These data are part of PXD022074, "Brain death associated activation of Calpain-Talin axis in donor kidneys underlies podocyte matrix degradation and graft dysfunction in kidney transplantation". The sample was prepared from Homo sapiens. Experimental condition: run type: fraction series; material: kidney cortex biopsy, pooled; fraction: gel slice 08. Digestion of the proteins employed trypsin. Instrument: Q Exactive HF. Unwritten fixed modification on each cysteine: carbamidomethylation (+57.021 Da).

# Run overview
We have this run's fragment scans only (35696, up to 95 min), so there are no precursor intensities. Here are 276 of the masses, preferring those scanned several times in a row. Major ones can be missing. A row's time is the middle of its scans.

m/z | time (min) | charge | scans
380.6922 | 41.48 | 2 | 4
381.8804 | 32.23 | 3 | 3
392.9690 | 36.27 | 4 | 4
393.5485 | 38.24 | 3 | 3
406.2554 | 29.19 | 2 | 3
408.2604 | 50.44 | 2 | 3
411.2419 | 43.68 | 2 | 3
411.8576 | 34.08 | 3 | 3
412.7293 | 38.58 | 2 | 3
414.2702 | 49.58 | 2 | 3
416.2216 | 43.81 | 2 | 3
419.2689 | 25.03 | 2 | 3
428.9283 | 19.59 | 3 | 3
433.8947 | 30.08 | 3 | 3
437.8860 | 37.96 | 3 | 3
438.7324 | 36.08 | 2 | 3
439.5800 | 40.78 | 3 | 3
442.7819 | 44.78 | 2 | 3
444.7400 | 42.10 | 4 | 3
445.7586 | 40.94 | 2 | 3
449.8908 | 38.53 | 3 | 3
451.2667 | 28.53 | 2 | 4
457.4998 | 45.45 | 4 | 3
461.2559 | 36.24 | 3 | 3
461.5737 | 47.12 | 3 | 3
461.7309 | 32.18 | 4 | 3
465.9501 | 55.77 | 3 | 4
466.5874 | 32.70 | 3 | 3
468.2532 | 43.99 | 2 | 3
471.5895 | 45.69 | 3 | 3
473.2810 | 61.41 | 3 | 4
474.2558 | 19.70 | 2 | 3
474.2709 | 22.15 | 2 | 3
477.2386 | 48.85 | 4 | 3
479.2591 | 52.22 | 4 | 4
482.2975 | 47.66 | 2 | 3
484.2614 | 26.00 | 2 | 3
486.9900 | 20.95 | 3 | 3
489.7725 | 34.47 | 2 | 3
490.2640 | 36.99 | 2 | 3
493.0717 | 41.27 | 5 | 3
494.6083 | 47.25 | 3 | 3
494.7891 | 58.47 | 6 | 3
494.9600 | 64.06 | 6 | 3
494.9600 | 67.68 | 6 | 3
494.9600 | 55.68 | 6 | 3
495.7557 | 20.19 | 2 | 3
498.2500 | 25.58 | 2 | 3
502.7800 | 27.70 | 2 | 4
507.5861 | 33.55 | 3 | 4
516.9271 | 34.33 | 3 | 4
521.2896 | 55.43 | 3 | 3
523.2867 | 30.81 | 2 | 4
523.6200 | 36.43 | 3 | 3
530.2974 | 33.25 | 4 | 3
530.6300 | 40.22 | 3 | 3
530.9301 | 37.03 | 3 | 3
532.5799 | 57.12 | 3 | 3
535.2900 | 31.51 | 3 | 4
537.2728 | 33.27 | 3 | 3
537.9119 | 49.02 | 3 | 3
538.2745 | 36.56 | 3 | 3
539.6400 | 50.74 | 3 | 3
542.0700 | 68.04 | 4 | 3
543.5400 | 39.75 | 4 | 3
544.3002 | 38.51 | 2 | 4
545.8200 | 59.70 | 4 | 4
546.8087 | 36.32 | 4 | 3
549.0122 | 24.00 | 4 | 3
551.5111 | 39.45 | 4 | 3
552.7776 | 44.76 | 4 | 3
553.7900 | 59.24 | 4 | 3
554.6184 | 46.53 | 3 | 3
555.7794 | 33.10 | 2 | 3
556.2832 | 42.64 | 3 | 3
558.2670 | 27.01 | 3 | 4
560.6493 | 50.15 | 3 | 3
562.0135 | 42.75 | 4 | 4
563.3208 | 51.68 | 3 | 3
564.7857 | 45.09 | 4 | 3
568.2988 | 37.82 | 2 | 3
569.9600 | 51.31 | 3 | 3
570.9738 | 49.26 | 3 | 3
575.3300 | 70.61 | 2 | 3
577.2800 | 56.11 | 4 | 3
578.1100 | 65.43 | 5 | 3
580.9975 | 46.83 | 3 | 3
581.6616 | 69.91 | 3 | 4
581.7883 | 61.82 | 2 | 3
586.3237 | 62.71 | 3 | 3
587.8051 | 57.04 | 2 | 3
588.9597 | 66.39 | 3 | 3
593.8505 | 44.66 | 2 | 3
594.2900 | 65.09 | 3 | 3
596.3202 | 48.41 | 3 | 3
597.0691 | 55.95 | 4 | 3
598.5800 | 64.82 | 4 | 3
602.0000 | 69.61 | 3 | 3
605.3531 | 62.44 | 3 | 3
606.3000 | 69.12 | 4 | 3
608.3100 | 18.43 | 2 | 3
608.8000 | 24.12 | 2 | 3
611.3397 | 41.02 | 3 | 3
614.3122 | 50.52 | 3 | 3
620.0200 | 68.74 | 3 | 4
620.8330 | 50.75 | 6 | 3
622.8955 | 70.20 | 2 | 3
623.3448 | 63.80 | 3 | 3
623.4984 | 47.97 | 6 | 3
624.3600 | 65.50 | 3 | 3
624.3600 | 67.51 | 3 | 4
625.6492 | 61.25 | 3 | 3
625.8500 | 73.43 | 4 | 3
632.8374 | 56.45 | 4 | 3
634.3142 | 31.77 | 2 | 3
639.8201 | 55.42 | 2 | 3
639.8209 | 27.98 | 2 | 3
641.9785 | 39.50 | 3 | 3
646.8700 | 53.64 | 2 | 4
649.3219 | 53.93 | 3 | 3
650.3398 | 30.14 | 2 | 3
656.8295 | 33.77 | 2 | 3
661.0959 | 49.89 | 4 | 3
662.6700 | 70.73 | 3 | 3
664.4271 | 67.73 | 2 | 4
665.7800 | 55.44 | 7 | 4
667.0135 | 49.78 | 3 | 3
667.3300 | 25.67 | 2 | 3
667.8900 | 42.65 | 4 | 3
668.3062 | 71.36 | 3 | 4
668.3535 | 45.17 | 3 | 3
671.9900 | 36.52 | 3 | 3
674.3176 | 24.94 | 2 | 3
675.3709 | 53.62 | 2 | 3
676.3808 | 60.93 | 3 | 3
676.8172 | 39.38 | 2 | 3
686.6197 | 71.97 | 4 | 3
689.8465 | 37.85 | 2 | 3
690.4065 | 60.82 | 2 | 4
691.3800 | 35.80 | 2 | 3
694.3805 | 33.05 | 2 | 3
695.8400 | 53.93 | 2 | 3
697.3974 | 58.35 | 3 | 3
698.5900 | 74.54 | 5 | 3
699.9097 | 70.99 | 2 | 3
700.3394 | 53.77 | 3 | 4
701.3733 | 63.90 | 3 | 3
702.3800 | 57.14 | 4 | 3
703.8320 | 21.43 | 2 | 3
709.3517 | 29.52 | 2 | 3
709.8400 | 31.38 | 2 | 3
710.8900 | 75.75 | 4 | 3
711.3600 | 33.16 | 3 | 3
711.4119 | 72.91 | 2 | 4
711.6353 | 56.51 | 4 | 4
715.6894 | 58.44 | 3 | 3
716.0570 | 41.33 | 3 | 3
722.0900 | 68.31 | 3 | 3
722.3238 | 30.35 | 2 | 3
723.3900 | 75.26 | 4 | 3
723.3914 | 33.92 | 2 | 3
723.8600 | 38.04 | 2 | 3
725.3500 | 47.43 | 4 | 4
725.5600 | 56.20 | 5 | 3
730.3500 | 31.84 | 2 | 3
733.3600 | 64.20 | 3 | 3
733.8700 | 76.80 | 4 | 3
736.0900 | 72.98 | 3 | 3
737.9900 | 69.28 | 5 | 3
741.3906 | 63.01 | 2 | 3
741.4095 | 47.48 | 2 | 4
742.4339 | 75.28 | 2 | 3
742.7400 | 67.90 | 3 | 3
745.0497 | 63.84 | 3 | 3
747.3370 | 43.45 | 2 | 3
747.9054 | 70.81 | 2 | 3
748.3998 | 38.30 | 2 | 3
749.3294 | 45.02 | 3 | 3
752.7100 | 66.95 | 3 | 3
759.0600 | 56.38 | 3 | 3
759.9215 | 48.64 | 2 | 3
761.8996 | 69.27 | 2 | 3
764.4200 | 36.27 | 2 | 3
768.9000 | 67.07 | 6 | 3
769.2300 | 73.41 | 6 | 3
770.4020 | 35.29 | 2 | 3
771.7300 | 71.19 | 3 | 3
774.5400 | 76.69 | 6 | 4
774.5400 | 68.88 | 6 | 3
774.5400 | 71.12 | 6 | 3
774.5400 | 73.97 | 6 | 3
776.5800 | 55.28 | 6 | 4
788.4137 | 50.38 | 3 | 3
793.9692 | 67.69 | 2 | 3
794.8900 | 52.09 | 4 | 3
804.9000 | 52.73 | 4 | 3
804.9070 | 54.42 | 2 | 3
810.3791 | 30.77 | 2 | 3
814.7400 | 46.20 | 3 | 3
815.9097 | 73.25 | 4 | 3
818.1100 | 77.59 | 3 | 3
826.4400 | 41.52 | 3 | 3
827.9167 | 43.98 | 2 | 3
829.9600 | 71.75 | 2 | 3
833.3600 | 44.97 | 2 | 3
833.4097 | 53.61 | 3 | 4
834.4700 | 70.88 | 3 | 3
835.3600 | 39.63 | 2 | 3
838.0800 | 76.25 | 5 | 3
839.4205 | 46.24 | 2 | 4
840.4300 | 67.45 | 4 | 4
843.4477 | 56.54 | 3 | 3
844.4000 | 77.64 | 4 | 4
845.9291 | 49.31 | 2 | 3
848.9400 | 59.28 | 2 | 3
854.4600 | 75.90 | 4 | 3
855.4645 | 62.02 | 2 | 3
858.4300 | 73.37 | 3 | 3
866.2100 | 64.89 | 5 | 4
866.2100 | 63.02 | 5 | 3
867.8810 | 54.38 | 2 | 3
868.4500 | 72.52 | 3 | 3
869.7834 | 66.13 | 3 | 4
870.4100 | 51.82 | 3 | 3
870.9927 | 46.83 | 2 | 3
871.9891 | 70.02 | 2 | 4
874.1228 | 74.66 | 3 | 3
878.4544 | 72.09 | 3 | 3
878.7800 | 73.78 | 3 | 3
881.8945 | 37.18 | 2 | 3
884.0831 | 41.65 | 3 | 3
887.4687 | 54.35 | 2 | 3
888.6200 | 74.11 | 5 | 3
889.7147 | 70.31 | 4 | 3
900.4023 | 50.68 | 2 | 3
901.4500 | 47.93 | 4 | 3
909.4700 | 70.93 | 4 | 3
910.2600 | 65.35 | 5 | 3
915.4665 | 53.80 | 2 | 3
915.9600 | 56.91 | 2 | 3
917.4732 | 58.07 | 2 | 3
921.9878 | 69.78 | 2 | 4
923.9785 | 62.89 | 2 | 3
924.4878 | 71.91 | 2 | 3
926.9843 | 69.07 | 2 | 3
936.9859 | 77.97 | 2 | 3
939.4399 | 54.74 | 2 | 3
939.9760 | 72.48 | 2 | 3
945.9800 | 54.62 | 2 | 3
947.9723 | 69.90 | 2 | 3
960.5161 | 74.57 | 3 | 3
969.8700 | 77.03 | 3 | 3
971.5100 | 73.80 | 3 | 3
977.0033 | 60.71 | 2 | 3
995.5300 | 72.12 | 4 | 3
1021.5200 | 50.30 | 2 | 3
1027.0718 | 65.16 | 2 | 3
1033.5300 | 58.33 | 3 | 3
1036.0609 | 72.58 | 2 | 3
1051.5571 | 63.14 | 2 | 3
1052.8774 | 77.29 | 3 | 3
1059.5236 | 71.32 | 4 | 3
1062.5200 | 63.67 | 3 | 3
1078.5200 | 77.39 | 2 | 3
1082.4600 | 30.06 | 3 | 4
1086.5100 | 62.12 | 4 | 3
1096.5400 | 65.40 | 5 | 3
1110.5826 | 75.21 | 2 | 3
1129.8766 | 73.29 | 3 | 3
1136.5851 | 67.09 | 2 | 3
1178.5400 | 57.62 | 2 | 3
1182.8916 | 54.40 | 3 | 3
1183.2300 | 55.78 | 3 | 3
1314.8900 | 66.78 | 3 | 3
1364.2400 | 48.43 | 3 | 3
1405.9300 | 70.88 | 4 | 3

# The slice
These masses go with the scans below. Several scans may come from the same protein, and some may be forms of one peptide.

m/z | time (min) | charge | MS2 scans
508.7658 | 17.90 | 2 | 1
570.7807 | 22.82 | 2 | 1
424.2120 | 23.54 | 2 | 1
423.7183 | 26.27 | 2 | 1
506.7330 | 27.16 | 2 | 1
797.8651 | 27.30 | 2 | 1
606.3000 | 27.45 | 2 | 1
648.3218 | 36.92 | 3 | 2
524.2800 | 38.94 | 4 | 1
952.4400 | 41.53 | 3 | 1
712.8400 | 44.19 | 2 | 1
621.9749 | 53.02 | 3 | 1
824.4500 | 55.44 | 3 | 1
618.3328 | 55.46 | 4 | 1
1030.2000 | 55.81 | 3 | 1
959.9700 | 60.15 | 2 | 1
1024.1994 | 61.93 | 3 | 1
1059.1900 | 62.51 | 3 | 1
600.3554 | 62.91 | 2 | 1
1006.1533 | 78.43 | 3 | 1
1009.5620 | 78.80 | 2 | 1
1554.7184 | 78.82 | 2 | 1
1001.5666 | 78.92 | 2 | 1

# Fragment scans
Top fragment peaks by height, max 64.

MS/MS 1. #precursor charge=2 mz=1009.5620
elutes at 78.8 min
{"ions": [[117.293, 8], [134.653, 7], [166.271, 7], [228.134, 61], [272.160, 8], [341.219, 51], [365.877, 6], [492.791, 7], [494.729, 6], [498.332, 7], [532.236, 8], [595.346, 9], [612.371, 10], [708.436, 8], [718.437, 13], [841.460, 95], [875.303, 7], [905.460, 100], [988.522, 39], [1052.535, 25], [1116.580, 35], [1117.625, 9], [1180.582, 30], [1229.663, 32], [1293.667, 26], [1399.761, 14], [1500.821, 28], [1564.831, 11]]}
Fragment assignments: 905.460 y7, 1052.535 y8 +F, 1180.582 y9 +Q, 1293.667 y10 +L, 1564.831 y13 +TGL, 228.134 b2 +LN, 341.219 b3 +L, 612.371 b6 +LTG, 841.460 y7-CH4SO, 988.522 y8-CH4SO, 1116.580 y9-CH4SO, 1229.663 y10-CH4SO, 1500.821 y13-CH4SO, 595.346 b6-NH3, 708.436 b7-NH3, 272.160 internal LTG
Ranking: {"LNLLTGLLQFPPELM(+15.99)FR": 0.99}
Source protein: 2-oxoadipate dehydrogenase complex component E1 (DHTKD1, Q96HY7)

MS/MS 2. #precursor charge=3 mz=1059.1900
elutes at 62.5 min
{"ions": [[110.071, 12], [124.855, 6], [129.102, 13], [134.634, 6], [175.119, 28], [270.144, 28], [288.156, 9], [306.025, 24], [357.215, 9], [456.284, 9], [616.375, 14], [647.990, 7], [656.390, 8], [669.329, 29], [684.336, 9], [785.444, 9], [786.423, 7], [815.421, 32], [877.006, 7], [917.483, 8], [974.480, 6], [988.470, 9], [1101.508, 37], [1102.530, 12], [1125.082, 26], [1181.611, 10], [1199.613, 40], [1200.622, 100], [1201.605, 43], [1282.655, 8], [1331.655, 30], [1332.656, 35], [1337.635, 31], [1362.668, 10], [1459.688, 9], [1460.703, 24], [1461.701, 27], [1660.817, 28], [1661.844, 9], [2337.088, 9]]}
Fragment assignments: 175.119 y1 +R, 815.421 y7, 1101.508 y10 +NGD, 1337.635 y12 +HV, 669.329 y12²⁺, 1125.082 y21²⁺, 1181.611 y22²⁺ +I, 1282.655 y24²⁺ +SD, 1362.668 y25²⁺ +C, 288.156 b3 +SSL, 270.144 b3-H2O, 110.071 imm(H)
Ranking: {"SSLYCSDIGKLVGCAIIHVNGDSPEEVVR with an M+1 precursor": 0.90}
Source protein: 2-oxoadipate dehydrogenase complex component E1 (DHTKD1, Q96HY7)

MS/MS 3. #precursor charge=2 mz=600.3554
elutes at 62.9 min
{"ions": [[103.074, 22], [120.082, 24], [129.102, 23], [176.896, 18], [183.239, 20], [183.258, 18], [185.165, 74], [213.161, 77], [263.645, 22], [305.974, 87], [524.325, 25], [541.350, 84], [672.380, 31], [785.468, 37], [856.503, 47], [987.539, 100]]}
Fragment assignments: 541.350 y5, 672.380 y6 +M, 785.468 y7 +L, 856.503 y8 +A, 987.539 y9 +M, 213.161 b2 +LV, 524.325 y5-NH3, 185.165 a2
Ranking: {"LVMALMPVGLR": 0.99}
Source protein: Sodium/glucose cotransporter 4 (SLC5A9, Q2M3M2)

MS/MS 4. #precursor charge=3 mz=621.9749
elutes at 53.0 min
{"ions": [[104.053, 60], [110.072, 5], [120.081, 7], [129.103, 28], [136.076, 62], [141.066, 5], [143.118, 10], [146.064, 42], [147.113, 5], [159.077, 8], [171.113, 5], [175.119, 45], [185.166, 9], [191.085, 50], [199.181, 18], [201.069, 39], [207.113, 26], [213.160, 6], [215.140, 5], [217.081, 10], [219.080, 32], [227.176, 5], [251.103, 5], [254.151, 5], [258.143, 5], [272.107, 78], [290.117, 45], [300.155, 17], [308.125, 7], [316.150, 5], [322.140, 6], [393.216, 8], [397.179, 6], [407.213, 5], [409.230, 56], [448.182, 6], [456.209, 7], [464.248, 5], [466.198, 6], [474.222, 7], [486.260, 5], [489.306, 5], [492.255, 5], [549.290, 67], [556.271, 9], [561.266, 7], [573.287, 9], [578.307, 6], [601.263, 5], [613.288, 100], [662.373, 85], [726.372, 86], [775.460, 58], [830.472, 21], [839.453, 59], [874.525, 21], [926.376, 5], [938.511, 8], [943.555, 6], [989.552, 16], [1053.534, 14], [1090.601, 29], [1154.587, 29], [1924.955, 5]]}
Fragment assignments: 175.119 y1 +R, 409.230 y3 +PH, 556.271 y4 +M(+15.99), 613.288 y5 +G, 726.372 y6 +I, 839.453 y7 +I, 938.511 y8 +V, 1154.587 y10 +TD, 219.080 b2 +MS, 290.117 b3 +A, 549.290 y5-CH4SO, 662.373 y6-CH4SO, 775.460 y7-CH4SO, 874.525 y8-CH4SO, 989.552 y9-CH4SO, 1090.601 y10-CH4SO, 201.069 b2-H2O, 272.107 b3-H2O, 191.085 a2, 141.066 internal SA-H2O, 143.118 internal GI-CO, 159.077 internal SA, 171.113 internal GI, 185.166 internal VI-CO, 199.181 internal II-CO, 213.160 internal VI, 215.140 internal IT, 217.081 internal TD, 227.176 internal II, 251.103 internal YS, 258.143 internal SGI, 308.125 internal YSG, 316.150 internal TDV, 322.140 internal SAY, 104.053 imm(M), 110.072 imm(H), 136.076 imm(Y)
Ranking: {"MSAYSGITDVIIGM(+15.99)PHR": 0.99}
Source protein: 2-oxoadipate dehydrogenase complex component E1 (DHTKD1, Q96HY7)

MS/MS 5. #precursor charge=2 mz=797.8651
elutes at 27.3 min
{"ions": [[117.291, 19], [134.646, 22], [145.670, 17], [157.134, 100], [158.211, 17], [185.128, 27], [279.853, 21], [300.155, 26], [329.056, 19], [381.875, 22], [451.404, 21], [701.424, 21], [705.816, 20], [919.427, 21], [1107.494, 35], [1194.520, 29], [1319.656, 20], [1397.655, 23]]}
Fragment assignments: 919.427 y7, 1107.494 y9 +GM, 1194.520 y10 +S, 705.816 y12²⁺ +DT, 185.128 b2 +AI, 300.155 b3 +D, 157.134 a2
Ranking: {"AIDTSGMEEQEKEK": 0.90}
Source protein: Protein EFR3 homolog A (EFR3A, Q14156)

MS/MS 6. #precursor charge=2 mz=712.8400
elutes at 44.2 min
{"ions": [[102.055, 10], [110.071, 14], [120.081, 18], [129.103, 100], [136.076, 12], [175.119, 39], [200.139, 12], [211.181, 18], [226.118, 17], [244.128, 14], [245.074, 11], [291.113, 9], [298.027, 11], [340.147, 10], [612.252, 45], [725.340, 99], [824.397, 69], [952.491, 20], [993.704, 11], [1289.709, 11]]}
Fragment assignments: 175.119 y1 +R, 612.252 y4 +NYC, 725.340 y5 +L, 824.397 y6 +V, 952.491 y7 +K, 245.074 b2 +ED, 340.147 b3-H2O, 102.055 a1, 244.128 internal DK, 136.076 imm(Y)
Ranking: {"EDLDKVLNYCR": 0.90}
Source protein: Transportin-3 (TNPO3, Q9Y5L0)

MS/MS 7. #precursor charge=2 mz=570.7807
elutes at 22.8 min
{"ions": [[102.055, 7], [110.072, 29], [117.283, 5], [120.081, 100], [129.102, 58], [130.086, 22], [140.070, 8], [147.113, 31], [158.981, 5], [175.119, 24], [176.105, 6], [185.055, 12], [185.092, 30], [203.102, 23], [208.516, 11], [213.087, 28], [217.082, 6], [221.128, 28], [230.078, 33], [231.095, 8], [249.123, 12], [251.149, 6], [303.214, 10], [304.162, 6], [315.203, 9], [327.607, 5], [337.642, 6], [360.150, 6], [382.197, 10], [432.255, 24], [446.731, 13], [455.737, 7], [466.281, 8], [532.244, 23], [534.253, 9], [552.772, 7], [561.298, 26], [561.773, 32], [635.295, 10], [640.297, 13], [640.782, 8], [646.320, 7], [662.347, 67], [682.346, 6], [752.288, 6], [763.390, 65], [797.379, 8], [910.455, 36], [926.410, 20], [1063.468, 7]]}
Fragment assignments: 147.113 y1 +K, 303.214 y2 +R, 432.255 y3 +E, 561.298 y4 +E, 662.347 y5 +T, 763.390 y6 +T, 382.197 y6²⁺, 910.455 y7 +F, 455.737 y7²⁺, 231.095 b2 +ET, 129.102 y1-H2O, 130.086 y1-NH3, 446.731 y7-H2O²⁺, 213.087 b2-H2O, 360.150 b3-H2O, 102.055 a1, 203.102 a2, 561.773 precursor-H2O²⁺, 221.128 internal TF-CO, 249.123 internal TF, 120.081 imm(F)
Ranking: {"ETFTTEERK": 0.99}
Source protein: 2-oxoadipate dehydrogenase complex component E1 (DHTKD1, Q96HY7)

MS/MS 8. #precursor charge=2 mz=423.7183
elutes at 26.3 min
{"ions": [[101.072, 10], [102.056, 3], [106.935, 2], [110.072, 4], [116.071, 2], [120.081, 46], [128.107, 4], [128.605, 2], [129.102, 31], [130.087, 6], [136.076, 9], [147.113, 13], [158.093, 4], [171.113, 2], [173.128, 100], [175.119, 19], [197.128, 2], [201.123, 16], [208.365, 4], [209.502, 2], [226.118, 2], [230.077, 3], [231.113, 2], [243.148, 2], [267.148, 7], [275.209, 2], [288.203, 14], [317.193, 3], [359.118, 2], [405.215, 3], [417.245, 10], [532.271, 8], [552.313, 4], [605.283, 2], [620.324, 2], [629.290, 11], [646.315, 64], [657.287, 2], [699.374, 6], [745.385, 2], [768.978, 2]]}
Fragment assignments: 175.119 y1 +R, 288.203 y2 +L, 417.245 y3 +E, 532.271 y4 +D, 646.315 y5 +N, 745.385 y6 +V, 201.123 b2 +TV, 158.093 y1-NH3, 629.290 y5-NH3, 173.128 a2, 230.077 internal ND, 359.118 internal NDE, 102.056 imm(E)
Ranking: {"TVNDELR": 0.99}
Source protein: Protein EFR3 homolog A (EFR3A, Q14156)

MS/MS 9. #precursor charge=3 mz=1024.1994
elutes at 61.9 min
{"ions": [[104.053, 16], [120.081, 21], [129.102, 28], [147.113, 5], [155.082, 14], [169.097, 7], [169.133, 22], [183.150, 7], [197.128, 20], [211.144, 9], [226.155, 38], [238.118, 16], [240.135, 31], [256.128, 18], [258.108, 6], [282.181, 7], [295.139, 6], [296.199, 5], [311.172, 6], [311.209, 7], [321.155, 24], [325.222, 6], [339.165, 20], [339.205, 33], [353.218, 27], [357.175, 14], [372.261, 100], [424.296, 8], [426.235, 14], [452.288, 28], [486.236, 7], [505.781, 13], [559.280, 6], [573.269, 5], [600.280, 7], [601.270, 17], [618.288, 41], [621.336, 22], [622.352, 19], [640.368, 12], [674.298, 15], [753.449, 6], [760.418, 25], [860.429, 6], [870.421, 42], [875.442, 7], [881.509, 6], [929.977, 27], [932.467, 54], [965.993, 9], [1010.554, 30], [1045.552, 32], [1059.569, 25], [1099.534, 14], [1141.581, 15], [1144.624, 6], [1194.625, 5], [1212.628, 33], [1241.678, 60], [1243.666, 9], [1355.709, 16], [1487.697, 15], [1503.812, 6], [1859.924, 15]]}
Fragment assignments: 147.113 y1 +K, 372.261 y3 +PK, 760.418 y7, 875.442 y8 +D, 932.467 y9 +G, 1045.552 y10 +I, 1144.624 y11 +V, 1241.678 y12 +P, 621.336 y12²⁺, 1355.709 y13 +N, 929.977 y18²⁺, 211.144 b2 +LP, 282.181 b3 +A, 353.218 b4 +A, 452.288 b5 +V, 640.368 b7 +ST, 753.449 b8 +L, 881.509 b9 +Q, 1010.554 b10 +E, 1141.581 b11 +M, 1212.628 b12 +A, 129.102 y1-H2O, 622.352 b7-H2O, 1194.625 b12-H2O, 183.150 a2, 325.222 a4, 155.082 internal PG, 169.097 internal PA, 169.133 internal PV-CO, 197.128 internal PV, 226.155 internal PK, 238.118 internal PGT-H2O, 240.135 internal PAA, 256.128 internal PGT, 258.108 internal QE, 311.172 internal NPV, 339.205 internal PAAV, 357.175 internal PGTT, 426.235 internal PAAVS, 618.288 internal PGTTFN, 104.053 imm(M), 120.081 imm(F)
Ranking: {"LPAAVSTLQEMAPGTTFNPVIGDSSVDPKK": 0.95}
Source protein: 2-oxoadipate dehydrogenase complex component E1 (DHTKD1, Q96HY7)

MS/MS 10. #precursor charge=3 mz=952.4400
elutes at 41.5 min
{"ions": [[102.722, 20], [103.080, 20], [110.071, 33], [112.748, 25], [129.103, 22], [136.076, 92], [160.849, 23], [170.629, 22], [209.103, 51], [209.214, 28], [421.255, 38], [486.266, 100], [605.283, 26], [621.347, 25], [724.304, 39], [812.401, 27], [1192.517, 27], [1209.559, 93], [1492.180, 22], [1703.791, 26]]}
Fragment assignments: 486.266 y4, 1209.559 y10, 605.283 y10²⁺, 209.103 b2 +HA, 421.255 b4 +IV, 129.103 y1-H2O, 724.304 internal PLNHM(+15.99)D, 110.071 imm(H), 136.076 imm(Y)
Ranking: {"HAIVVCQETDDTYIPLNHM(+15.99)DPNQK with an M+1 precursor": 0.45, "HAIVVCQ(+0.98)ETDDTYIPLNHM(+15.99)DPNQK": 0.10, "HAIVVCQETDDTYIP(+15.99)LNHMDPNQK with an M+1 precursor": 0.05}
Source protein: 2-oxoadipate dehydrogenase complex component E1 (DHTKD1, Q96HY7), if the peptide is right

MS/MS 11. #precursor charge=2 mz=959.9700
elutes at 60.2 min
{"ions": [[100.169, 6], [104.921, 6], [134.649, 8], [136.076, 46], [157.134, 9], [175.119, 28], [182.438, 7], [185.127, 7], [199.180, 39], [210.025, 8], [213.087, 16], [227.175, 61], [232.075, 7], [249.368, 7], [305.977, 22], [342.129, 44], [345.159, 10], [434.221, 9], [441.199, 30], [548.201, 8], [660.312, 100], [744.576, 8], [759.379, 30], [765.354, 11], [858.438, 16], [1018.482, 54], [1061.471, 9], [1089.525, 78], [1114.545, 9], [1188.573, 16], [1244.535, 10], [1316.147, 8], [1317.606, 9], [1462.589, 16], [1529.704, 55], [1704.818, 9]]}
Fragment assignments: 175.119 y1 +R, 434.221 y3 +VC, 660.312 y5 +PE, 759.379 y6 +V, 858.438 y7 +V, 1018.482 y8 +C, 1089.525 y9 +A, 1188.573 y10 +V, 1317.606 y11 +E, 1529.704 y13 +PD, 765.354 y13²⁺, 227.175 b2 +IL, 199.180 a2, 213.087 internal PD, 232.075 internal AC, 342.129 internal PDE, 441.199 internal PDEV, 136.076 imm(Y)
Ranking: {"ILYPDEVACVVPEVCR": 0.99}
Source protein: Sodium/glucose cotransporter 2 (SLC5A2, P31639)

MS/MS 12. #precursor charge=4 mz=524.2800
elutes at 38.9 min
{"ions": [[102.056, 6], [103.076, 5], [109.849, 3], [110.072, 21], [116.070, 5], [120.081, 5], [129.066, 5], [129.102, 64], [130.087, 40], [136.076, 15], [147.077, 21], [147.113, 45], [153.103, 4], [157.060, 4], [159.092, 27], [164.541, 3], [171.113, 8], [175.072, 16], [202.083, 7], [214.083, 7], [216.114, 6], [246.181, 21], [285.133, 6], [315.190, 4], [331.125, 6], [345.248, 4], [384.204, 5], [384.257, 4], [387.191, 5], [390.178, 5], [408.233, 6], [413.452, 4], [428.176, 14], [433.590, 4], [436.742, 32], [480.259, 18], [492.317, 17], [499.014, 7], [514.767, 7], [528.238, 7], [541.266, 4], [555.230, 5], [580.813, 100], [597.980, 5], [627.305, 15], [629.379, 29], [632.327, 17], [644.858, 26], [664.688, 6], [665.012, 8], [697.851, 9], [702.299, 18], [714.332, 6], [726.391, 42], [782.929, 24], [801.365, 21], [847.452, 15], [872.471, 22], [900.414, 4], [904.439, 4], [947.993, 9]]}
Fragment assignments: -
Ranking: no reliable match

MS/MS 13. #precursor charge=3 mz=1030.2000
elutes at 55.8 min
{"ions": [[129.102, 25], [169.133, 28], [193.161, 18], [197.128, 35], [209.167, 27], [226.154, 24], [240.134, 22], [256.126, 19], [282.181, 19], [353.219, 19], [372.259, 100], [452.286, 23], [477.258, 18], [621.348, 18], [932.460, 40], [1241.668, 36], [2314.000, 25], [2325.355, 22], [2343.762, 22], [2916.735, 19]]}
Fragment assignments: 372.259 y3 +PKK, 932.460 y9, 1241.668 y12 +PVI, 621.348 y12²⁺, 282.181 b3 +LPA, 353.219 b4 +A, 452.286 b5 +V, 129.102 y1-H2O, 169.133 internal PV-CO, 197.128 internal PV, 226.154 internal PK, 240.134 internal PAA
Ranking: {"LPAAVSTLQEMAP(+15.99)GTTFNPVIGDSSVDPKK with an M+2 precursor": 0.35, "LPAAVSTLQEM(+15.99)APGTTFNPVIGDSSVDPKK with an M+2 precursor": 0.20}
Source protein: 2-oxoadipate dehydrogenase complex component E1 (DHTKD1, Q96HY7), if the peptide is right

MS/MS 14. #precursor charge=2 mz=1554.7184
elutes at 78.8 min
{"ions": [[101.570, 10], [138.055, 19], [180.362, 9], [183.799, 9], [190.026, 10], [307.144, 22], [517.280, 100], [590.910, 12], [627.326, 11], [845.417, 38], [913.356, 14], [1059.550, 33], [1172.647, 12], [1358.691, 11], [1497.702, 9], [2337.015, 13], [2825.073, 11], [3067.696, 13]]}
Fragment assignments: 307.144 y2 +CK, 517.280 y4 +PI, 845.417 y7 +AEQ, 1059.550 y9 +TL, 1172.647 y10 +L, 913.356 b8-NH3
Ranking: {"TQDQDENVALEACEFWLTLAEQPICK": 0.60}
Source protein: Transportin-1 (TNPO1, Q92973), if the peptide is right

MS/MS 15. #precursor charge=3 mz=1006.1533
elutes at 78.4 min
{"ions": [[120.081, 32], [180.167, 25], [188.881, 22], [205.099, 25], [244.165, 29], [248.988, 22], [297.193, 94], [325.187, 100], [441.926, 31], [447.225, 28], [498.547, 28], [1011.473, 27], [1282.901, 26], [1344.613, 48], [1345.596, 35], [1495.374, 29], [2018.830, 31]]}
Fragment assignments: 244.165 y2 +PK, 1011.473 y9, 1344.613 y12 +GFE, 205.099 b2 +GF, 447.225 b4 +LE, 120.081 imm(F)
Ranking: {"GFLEVSNSPLSEEAVLGFEYGMSIESPK": 0.60}
Source protein: 2-oxoadipate dehydrogenase complex component E1 (DHTKD1, Q96HY7), if the peptide is right

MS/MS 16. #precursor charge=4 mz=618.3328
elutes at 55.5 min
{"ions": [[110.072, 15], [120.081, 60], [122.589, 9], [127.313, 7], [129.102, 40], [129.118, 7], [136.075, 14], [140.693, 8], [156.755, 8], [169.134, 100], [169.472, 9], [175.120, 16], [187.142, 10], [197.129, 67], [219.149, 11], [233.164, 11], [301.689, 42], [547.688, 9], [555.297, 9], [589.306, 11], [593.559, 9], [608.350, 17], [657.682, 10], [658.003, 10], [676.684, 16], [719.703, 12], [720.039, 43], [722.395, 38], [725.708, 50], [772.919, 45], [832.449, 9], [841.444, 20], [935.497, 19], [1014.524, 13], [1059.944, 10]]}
Fragment assignments: 175.120 y1 +R, 301.689 y5²⁺, 608.350 y11²⁺, 722.395 y13²⁺ +LD, 772.919 y14²⁺ +T, 841.444 y15²⁺ +H, 935.497 y17²⁺ +ST, 657.682 y18³⁺ +T, 1014.524 y19²⁺ +G, 676.684 y19³⁺, 725.708 y20³⁺ +F, 593.559 y22⁴⁺ +PV, 197.129 b2 +VP, 832.449 y15-H2O²⁺, 169.134 a2, 110.072 imm(H), 120.081 imm(F)
Ranking: {"VPVFGTSTHTLDISQLGDLGTRR": 0.99}
Source protein: Protein EFR3 homolog A (EFR3A, Q14156)

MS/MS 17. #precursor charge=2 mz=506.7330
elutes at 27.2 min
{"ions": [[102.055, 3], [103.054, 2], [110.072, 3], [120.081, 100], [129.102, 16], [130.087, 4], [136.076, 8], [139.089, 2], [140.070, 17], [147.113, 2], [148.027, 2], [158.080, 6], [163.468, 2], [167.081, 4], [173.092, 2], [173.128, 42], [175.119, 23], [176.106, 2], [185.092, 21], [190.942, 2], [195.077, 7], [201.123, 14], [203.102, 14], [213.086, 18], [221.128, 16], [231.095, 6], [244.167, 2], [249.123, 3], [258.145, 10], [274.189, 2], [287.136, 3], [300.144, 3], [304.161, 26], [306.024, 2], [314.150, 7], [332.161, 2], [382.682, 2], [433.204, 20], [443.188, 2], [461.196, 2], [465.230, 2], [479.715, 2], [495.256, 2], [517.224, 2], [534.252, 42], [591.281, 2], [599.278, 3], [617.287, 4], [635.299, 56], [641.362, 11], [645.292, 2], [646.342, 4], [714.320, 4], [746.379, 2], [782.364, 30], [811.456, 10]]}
Relative to scan 7, this peptide measures about 128.10 Da lighter. Recurring here: that scan's b2. Moved by the same mass: that scan's y2 to 175.119 (y1 here), y3 to 304.161 (y2 here), y4 to 433.204 (y3 here), y5 to 534.252 (y4 here), y6 to 635.299 (y5 here).
Fragment assignments: 175.119 y1 +R, 304.161 y2 +E, 433.204 y3 +E, 534.252 y4 +T, 635.299 y5 +T, 782.364 y6 +F, 231.095 b2 +ET, 287.136 y2-NH3, 517.224 y4-NH3, 617.287 y5-H2O, 382.682 y6-H2O²⁺, 213.086 b2-H2O, 461.196 b4-H2O, 102.055 a1, 203.102 a2, 221.128 internal TF-CO, 249.123 internal TF, 120.081 imm(F)
Ranking: {"ETFTTEER": 0.99}
Source protein: 2-oxoadipate dehydrogenase complex component E1 (DHTKD1, Q96HY7)

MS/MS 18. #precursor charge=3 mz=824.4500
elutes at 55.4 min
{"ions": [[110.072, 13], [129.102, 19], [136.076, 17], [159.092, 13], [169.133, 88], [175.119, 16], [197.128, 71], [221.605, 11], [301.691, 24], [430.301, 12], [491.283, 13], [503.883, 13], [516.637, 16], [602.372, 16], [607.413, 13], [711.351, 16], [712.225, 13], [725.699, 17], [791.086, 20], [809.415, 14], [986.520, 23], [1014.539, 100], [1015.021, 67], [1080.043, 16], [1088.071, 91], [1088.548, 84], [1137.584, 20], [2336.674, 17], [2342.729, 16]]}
Fragment assignments: 175.119 y1 +R, 602.372 y5, 301.691 y5²⁺, 1014.539 y19²⁺, 1088.071 y20²⁺ +F, 1137.584 y21²⁺ +V, 791.086 y22³⁺ +P, 197.128 b2 +VP, 169.133 a2, 110.072 imm(H)
Ranking: {"VPVFGTSTHTLDISQLGDLGTRR with an M+1 precursor": 0.55, "VPVFGTSTHTLDISQ(+0.98)LGDLGTRR": 0.05}
Source protein: Protein EFR3 homolog A (EFR3A, Q14156), if the peptide is right

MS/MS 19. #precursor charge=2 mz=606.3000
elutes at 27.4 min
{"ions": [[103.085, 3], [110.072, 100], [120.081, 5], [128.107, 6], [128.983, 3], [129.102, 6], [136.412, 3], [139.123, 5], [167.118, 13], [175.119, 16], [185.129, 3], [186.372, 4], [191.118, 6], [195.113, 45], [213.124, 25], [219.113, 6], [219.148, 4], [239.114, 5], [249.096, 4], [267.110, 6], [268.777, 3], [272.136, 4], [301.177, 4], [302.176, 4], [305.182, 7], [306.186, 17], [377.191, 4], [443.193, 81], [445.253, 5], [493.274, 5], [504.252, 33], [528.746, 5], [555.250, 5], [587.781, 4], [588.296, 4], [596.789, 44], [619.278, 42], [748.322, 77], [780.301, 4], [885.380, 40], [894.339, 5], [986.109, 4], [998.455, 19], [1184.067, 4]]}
Fragment assignments: -
Ranking: no reliable match

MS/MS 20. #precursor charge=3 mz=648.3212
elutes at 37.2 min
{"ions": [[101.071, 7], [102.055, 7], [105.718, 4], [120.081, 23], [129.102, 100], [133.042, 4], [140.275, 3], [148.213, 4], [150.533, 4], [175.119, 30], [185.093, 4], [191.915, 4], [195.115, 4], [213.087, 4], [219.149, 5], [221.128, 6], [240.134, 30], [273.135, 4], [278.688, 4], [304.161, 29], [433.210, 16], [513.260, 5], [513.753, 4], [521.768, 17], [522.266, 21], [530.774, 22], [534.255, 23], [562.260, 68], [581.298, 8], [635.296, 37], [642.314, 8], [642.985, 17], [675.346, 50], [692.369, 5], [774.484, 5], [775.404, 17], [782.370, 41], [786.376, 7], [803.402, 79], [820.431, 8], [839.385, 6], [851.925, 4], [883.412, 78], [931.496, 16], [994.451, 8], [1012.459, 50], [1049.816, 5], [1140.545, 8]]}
Against scan 17, this peptide measures about 930.49 Da heavier. Recurring here: that scan's y1, y2, y3, y4, y5 and y6.
Fragment assignments: 175.119 y1 +R, 304.161 y2 +E, 433.210 y3 +E, 534.255 y4 +T, 635.296 y5 +T, 782.370 y6 +F, 883.412 y7 +T, 1012.459 y8 +E, 1140.545 y9 +K, 562.260 b4, 675.346 b5 +L, 803.402 b6 +Q, 931.496 b7 +K, 530.774 b8²⁺ +E, 581.298 b9²⁺ +T, 994.451 y8-H2O, 786.376 b6-NH3, 521.768 b8-H2O²⁺, 522.266 b8-NH3²⁺, 775.404 a6, 642.314 precursor-H2O³⁺, 101.071 imm(Q), 102.055 imm(E), 120.081 imm(F)
Ranking: {"RFEELQKETFTTEER": 0.99}
Source protein: 2-oxoadipate dehydrogenase complex component E1 (DHTKD1, Q96HY7)

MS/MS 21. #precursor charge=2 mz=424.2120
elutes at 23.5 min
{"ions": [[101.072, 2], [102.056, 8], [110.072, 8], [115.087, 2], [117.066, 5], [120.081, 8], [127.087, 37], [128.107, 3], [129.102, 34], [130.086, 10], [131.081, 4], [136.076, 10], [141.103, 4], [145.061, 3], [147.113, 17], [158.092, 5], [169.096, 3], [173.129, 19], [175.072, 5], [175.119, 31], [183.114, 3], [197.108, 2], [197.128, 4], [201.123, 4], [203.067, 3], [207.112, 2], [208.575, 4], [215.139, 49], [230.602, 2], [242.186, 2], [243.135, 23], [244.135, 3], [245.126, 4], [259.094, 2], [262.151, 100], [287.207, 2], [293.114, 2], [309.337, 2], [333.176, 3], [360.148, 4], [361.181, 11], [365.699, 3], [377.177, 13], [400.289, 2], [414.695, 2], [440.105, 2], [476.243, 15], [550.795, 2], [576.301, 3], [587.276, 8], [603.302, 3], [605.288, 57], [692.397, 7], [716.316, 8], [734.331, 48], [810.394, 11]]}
Fragment assignments: 175.119 y1 +R, 262.151 y2 +S, 377.177 y3 +D, 476.243 y4 +V, 605.288 y5 +E, 734.331 y6 +E, 243.135 b2 +IE, 158.092 y1-NH3, 245.126 y2-NH3, 360.148 y3-NH3, 587.276 y5-H2O, 716.316 y6-H2O, 215.139 a2, 175.072 internal DS-CO, 203.067 internal DS, 259.094 internal EE, 102.056 imm(E)
Ranking: {"IEEVDSR": 0.99}
Source protein: Protein EFR3 homolog A (EFR3A, Q14156) (or a close relative)

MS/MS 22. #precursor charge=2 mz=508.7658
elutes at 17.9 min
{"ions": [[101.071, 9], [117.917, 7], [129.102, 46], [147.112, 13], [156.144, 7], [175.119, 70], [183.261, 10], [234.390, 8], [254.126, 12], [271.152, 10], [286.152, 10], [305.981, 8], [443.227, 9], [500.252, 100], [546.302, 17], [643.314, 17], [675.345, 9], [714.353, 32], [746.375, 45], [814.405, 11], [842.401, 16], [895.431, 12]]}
Fragment assignments: 175.119 y1 +R, 546.302 y5, 675.345 y6 +E, 746.375 y7 +A, 271.152 b2 +NR, 643.314 b6, 714.353 b7 +A, 842.401 b8 +Q, 286.152 y2-NH3, 443.227 y8-NH3²⁺, 254.126 b2-NH3, 500.252 precursor-NH3²⁺, 101.071 imm(Q)
Ranking: {"NRAETAAQR": 0.99}
Source protein: Rap1 GTPase-activating protein 1 (RAP1GAP, P47736)

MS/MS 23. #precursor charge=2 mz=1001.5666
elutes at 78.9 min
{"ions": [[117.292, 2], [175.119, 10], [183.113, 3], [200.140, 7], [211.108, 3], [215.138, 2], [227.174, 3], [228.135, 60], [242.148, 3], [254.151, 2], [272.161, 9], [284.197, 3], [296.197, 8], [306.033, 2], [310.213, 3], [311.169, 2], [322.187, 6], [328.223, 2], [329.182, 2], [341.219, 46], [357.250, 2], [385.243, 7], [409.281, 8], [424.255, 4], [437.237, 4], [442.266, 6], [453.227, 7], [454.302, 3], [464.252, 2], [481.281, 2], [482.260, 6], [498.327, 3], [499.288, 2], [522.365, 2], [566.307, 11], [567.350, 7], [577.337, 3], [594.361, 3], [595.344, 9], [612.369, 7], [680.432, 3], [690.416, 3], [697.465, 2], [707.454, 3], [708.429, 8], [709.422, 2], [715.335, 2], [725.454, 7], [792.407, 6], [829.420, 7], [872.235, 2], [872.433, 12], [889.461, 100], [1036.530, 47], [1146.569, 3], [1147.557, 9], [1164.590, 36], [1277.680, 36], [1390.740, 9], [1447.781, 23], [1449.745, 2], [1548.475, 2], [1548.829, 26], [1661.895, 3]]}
Compared with scan 1, this peptide measures about 15.99 Da lighter. Recurring here: scan 1's b2, b3 and b6. Shifted by that mass: that scan's y7 to 889.461, y8 to 1036.530, y9 to 1164.590, y10 to 1277.680, y13 to 1548.829.
Fragment assignments: 175.119 y1 +R, 322.187 y2 +F, 453.227 y3 +M, 566.307 y4 +L, 792.407 y6 +PE, 889.461 y7 +P, 1036.530 y8 +F, 1164.590 y9 +Q, 1277.680 y10 +L, 1390.740 y11 +L, 1447.781 y12 +G, 1548.829 y13 +T, 1661.895 y14 +L, 228.135 b2 +LN, 341.219 b3 +L, 454.302 b4 +L, 612.369 b6 +TG, 725.454 b7 +L, 872.433 y7-NH3, 1146.569 y9-H2O, 1147.557 y9-NH3, 211.108 b2-NH3, 594.361 b6-H2O, 595.344 b6-NH3, 707.454 b7-H2O, 708.429 b7-NH3, 200.140 a2, 697.465 a7, 215.138 internal LT, 227.174 internal LL, 242.148 internal LQ, 254.151 internal LTG-H2O, 272.161 internal LTG, 284.197 internal GLL, 310.213 internal LLT-H2O, 328.223 internal LLT, 385.243 internal LLTG, 437.237 internal PPEL, 442.266 internal NLLT
Ranking: {"LNLLTGLLQFPPELMFR": 0.99}
Source protein: 2-oxoadipate dehydrogenase complex component E1 (DHTKD1, Q96HY7)

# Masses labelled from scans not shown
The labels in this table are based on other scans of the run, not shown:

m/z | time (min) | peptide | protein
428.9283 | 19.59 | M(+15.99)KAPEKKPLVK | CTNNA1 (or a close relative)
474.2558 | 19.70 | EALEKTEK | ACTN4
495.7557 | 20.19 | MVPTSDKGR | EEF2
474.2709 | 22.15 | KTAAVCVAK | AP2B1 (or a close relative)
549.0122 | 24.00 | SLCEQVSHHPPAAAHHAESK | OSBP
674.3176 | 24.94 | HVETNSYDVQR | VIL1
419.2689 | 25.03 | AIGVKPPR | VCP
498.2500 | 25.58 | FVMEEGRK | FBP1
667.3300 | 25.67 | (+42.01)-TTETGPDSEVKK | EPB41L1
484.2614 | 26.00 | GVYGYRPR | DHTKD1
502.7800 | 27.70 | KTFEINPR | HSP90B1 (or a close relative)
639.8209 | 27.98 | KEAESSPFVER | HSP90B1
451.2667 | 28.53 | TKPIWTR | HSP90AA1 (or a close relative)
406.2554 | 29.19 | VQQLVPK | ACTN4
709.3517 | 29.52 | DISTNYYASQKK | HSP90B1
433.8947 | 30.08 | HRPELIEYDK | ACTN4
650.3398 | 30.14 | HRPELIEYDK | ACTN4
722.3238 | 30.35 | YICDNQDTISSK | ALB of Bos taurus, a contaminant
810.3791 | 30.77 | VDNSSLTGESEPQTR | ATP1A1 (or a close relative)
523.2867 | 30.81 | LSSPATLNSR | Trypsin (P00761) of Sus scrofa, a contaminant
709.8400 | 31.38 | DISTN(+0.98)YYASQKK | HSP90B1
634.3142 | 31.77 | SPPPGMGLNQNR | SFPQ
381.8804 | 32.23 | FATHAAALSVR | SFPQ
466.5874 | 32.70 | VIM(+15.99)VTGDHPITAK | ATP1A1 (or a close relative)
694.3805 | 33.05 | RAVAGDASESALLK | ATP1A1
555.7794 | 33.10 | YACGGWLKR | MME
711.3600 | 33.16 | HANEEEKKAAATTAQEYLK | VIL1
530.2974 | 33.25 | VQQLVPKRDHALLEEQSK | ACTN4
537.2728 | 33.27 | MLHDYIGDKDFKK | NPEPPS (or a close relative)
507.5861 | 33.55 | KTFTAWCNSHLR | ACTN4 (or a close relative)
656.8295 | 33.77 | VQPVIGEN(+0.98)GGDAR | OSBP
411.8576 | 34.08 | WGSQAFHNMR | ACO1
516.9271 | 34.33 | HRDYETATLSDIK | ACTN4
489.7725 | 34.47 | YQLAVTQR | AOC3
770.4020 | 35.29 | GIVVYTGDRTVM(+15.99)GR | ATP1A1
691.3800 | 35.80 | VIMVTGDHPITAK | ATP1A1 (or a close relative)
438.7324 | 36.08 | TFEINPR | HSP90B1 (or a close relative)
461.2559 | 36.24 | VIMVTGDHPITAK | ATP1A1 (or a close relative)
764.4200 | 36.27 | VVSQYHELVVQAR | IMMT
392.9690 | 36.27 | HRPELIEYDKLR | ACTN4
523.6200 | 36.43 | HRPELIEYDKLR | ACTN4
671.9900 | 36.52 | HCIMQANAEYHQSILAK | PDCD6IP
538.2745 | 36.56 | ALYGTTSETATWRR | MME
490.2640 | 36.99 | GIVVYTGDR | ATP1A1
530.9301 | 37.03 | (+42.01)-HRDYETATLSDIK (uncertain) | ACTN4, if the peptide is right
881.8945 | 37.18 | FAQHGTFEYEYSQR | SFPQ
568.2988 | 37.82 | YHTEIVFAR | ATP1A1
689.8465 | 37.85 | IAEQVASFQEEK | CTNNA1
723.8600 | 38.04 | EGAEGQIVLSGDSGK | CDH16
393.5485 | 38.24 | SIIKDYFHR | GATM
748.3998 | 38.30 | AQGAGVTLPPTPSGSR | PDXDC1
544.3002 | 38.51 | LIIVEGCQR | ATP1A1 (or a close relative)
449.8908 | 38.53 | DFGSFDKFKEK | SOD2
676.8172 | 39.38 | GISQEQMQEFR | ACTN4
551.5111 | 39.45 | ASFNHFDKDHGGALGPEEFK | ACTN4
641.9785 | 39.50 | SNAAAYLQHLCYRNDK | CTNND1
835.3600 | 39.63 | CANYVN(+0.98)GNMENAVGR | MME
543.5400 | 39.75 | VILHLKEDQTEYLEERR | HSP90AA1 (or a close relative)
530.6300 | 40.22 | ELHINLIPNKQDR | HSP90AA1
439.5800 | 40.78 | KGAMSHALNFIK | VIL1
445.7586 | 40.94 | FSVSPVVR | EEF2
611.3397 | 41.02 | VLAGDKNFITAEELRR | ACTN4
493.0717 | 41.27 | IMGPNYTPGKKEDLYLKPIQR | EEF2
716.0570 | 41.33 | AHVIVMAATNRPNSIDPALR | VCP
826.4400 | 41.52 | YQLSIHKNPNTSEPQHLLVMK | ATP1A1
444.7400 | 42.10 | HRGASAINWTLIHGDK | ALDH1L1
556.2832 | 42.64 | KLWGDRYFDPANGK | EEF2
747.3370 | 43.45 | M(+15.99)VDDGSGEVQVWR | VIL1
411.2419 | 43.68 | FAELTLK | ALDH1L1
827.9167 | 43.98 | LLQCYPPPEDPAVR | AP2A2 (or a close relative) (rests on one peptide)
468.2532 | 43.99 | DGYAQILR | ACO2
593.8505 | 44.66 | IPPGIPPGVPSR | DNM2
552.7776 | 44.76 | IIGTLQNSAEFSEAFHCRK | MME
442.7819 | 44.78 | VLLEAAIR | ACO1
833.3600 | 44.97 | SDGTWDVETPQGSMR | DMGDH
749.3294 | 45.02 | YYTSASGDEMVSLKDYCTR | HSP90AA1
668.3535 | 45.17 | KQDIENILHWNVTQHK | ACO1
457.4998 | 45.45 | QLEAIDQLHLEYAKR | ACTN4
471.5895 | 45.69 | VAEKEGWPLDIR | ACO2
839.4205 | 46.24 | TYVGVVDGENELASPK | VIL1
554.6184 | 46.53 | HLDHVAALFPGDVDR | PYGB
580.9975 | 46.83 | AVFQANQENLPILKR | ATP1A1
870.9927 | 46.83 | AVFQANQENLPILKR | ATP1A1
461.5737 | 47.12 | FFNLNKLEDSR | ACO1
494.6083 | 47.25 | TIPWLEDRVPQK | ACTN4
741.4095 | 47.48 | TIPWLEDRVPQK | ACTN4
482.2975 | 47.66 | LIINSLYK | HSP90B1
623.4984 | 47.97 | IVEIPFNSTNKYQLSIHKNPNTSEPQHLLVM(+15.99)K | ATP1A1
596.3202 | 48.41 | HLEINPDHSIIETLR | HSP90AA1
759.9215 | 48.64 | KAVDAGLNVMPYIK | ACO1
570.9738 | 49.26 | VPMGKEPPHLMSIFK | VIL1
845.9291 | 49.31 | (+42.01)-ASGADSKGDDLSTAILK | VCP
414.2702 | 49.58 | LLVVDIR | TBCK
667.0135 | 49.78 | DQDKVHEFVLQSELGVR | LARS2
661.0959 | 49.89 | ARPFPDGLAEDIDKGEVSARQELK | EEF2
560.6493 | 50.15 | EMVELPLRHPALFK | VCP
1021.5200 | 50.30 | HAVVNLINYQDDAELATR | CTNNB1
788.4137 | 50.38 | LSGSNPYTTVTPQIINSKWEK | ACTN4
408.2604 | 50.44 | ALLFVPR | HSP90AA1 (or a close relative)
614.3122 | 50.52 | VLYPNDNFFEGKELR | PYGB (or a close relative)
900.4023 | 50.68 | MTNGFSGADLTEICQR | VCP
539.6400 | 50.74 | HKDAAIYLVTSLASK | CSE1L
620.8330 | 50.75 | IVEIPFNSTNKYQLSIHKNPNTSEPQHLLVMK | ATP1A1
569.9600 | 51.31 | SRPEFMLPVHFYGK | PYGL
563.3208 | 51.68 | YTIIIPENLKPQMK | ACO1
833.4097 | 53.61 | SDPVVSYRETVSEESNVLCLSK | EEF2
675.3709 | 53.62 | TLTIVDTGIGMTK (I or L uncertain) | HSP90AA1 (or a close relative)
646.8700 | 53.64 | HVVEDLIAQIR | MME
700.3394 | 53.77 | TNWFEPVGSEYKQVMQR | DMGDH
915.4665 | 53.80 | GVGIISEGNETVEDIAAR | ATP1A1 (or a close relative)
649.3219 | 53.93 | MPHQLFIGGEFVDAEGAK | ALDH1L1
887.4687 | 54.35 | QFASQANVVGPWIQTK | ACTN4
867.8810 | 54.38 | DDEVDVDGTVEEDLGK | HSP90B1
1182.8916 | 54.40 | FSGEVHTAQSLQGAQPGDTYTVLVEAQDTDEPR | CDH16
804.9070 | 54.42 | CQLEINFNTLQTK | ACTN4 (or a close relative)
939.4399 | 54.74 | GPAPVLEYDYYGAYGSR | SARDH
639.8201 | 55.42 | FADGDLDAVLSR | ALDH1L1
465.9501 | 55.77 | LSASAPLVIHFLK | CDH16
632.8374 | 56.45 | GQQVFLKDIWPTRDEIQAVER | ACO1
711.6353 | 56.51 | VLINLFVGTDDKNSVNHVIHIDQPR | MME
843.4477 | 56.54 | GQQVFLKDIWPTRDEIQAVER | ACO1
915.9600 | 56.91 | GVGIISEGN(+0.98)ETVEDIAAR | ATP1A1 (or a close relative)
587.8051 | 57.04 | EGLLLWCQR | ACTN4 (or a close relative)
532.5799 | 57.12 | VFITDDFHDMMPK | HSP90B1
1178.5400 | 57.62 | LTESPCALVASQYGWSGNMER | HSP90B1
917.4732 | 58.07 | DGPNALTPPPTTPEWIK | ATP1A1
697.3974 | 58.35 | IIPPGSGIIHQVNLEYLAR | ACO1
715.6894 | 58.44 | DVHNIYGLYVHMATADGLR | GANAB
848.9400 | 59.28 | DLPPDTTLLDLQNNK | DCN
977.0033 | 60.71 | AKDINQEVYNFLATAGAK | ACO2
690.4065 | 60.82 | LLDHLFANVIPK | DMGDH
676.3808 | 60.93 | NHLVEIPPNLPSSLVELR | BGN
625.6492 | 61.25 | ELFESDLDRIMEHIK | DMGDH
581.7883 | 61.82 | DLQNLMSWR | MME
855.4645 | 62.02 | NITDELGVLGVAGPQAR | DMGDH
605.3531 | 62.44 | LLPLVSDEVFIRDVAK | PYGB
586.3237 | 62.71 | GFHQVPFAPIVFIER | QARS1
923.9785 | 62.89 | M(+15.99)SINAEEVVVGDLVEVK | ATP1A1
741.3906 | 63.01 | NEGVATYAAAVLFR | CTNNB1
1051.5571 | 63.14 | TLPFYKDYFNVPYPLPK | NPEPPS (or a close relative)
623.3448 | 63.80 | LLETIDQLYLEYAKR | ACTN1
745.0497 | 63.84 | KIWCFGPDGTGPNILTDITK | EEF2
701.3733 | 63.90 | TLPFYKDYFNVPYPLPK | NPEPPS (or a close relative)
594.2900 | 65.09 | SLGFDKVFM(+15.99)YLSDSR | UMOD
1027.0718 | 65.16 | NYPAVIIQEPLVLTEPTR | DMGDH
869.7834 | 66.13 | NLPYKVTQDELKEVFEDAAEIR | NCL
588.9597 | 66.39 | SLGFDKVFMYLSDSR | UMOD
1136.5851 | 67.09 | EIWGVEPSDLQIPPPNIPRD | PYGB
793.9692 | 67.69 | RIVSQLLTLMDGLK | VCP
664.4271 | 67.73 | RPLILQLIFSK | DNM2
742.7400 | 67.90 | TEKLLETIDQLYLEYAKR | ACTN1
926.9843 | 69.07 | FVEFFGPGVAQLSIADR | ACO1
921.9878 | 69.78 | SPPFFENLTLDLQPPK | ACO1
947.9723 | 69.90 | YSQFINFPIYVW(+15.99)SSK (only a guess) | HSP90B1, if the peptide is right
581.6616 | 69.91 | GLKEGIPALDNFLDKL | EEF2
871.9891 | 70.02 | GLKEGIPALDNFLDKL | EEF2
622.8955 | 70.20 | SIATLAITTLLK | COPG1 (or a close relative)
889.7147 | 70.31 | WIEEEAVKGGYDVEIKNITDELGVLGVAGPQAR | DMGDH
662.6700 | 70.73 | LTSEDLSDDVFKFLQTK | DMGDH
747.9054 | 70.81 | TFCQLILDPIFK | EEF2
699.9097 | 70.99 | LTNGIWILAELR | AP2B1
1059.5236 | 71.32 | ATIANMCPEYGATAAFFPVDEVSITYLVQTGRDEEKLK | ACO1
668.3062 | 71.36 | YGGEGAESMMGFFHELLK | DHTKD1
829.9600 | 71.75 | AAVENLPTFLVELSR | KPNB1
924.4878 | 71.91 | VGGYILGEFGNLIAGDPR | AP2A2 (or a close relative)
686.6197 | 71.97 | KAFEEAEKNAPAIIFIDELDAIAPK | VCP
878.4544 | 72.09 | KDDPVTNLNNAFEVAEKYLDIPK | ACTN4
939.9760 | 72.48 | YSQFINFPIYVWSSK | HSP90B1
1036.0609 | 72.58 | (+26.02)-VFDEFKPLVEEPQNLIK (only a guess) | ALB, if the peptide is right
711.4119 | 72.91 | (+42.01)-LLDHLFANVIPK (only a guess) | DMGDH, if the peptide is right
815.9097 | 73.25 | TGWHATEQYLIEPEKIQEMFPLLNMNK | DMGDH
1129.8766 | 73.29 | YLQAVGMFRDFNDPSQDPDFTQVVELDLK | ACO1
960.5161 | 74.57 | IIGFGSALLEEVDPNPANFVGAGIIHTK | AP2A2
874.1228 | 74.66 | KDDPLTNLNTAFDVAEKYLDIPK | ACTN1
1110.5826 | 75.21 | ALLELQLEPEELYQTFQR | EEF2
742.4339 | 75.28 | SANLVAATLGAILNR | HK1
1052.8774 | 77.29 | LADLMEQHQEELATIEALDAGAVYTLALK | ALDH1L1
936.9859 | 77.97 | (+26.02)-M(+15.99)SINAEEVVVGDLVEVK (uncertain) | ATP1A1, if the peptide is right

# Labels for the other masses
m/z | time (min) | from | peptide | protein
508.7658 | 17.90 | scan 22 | NRAETAAQR | RAP1GAP
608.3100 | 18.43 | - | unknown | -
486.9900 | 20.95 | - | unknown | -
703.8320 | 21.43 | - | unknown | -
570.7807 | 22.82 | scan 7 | ETFTTEERK | DHTKD1
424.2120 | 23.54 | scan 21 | IEEVDSR | EFR3A (or a close relative)
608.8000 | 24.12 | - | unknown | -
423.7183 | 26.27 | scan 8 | TVNDELR | EFR3A
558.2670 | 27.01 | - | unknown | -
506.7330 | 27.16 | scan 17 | ETFTTEER | DHTKD1
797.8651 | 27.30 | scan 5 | AIDTSGMEEQEKEK | EFR3A
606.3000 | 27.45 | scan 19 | unknown | -
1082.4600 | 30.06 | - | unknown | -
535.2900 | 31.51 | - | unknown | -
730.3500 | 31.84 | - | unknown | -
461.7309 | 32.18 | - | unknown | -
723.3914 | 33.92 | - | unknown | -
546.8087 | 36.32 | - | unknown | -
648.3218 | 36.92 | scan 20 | RFEELQKETFTTEER | DHTKD1
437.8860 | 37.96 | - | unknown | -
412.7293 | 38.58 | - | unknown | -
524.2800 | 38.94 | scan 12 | unknown | -
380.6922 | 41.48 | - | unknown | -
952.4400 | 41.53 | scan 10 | HAIVVCQETDDTYIPLNHM(+15.99)DPNQK with an M+1 precursor (only a guess) | DHTKD1, if the peptide is right
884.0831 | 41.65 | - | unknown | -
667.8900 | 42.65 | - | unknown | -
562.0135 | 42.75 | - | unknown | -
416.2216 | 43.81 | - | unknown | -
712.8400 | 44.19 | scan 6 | EDLDKVLNYCR | TNPO3
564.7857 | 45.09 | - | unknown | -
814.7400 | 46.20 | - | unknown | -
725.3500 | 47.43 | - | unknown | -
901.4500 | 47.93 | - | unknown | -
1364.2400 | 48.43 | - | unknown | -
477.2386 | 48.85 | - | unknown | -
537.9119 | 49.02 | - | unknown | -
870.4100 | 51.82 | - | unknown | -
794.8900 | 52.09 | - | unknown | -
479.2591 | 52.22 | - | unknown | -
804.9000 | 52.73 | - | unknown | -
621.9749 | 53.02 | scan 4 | MSAYSGITDVIIGM(+15.99)PHR | DHTKD1
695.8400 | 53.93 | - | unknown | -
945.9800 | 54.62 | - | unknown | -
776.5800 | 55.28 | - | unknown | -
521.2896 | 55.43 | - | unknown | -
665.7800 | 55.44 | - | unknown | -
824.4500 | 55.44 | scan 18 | VPVFGTSTHTLDISQLGDLGTRR with an M+1 precursor (uncertain) | EFR3A, if the peptide is right
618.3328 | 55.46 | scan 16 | VPVFGTSTHTLDISQLGDLGTRR | EFR3A
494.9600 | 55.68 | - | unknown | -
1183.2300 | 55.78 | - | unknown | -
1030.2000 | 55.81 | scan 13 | LPAAVSTLQEMAP(+15.99)GTTFNPVIGDSSVDPKK with an M+2 precursor (only a guess) | DHTKD1, if the peptide is right
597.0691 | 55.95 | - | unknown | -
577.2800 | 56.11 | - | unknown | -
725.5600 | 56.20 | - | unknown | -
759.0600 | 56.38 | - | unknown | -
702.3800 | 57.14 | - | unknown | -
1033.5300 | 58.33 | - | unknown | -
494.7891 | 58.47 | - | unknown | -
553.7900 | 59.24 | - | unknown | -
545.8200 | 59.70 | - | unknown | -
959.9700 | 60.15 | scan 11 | ILYPDEVACVVPEVCR | SLC5A2
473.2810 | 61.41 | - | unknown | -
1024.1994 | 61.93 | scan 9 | LPAAVSTLQEMAPGTTFNPVIGDSSVDPKK | DHTKD1
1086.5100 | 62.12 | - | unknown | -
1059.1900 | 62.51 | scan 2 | SSLYCSDIGKLVGCAIIHVNGDSPEEVVR with an M+1 precursor | DHTKD1
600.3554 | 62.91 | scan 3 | LVMALMPVGLR | SLC5A9
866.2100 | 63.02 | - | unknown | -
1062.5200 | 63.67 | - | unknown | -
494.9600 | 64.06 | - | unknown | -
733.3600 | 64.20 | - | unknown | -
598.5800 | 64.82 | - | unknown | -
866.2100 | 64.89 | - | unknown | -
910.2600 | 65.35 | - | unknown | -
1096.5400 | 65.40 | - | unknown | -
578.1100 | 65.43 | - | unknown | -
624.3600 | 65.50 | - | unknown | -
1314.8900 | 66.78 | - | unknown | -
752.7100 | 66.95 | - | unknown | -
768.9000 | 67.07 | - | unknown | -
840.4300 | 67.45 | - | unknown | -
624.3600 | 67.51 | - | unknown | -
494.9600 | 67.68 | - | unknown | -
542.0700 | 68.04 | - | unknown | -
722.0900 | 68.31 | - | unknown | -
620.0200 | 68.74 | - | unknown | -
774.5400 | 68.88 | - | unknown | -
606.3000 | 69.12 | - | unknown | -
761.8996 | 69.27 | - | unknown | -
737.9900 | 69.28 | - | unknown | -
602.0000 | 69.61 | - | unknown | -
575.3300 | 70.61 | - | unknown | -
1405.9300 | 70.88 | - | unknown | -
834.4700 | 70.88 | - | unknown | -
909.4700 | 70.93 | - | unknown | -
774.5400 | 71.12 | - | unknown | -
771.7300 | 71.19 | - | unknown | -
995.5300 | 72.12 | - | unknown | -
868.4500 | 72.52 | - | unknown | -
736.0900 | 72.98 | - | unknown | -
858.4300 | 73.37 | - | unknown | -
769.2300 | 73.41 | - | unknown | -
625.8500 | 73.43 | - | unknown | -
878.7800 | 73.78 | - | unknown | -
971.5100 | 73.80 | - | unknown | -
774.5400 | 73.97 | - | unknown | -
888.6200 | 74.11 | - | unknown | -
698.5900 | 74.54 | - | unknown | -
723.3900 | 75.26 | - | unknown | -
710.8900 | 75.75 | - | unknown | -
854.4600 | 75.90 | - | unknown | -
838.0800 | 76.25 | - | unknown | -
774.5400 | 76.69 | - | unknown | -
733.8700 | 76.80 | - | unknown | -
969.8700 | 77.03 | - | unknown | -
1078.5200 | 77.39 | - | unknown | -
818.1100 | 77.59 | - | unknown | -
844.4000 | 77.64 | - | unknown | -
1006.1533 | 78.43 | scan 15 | GFLEVSNSPLSEEAVLGFEYGMSIESPK (uncertain) | DHTKD1, if the peptide is right
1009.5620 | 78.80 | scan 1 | LNLLTGLLQFPPELM(+15.99)FR | DHTKD1
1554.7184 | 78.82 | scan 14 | TQDQDENVALEACEFWLTLAEQPICK (uncertain) | TNPO1, if the peptide is right
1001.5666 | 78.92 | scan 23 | LNLLTGLLQFPPELMFR | DHTKD1

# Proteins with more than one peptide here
- Scans 1, 2, 4, 7, 9, 17, 20 and 23: 7 peptides of 2-oxoadipate dehydrogenase complex component E1 (DHTKD1, Q96HY7). These scans cover residues 149-164, 208-224, 227-243, 379-407 and 772-801 of its 919 residues. Scans 10, 13 and 15 may belong here too.
- Scans 5, 8, 16 and 21: 4 peptides of Protein EFR3 homolog A (EFR3A, Q14156). These scans cover residues 179-185, 208-214, 409-431 and 734-747 of its 821 residues. 1 of the peptides could also come from a close relative. Scan 18 may belong here too.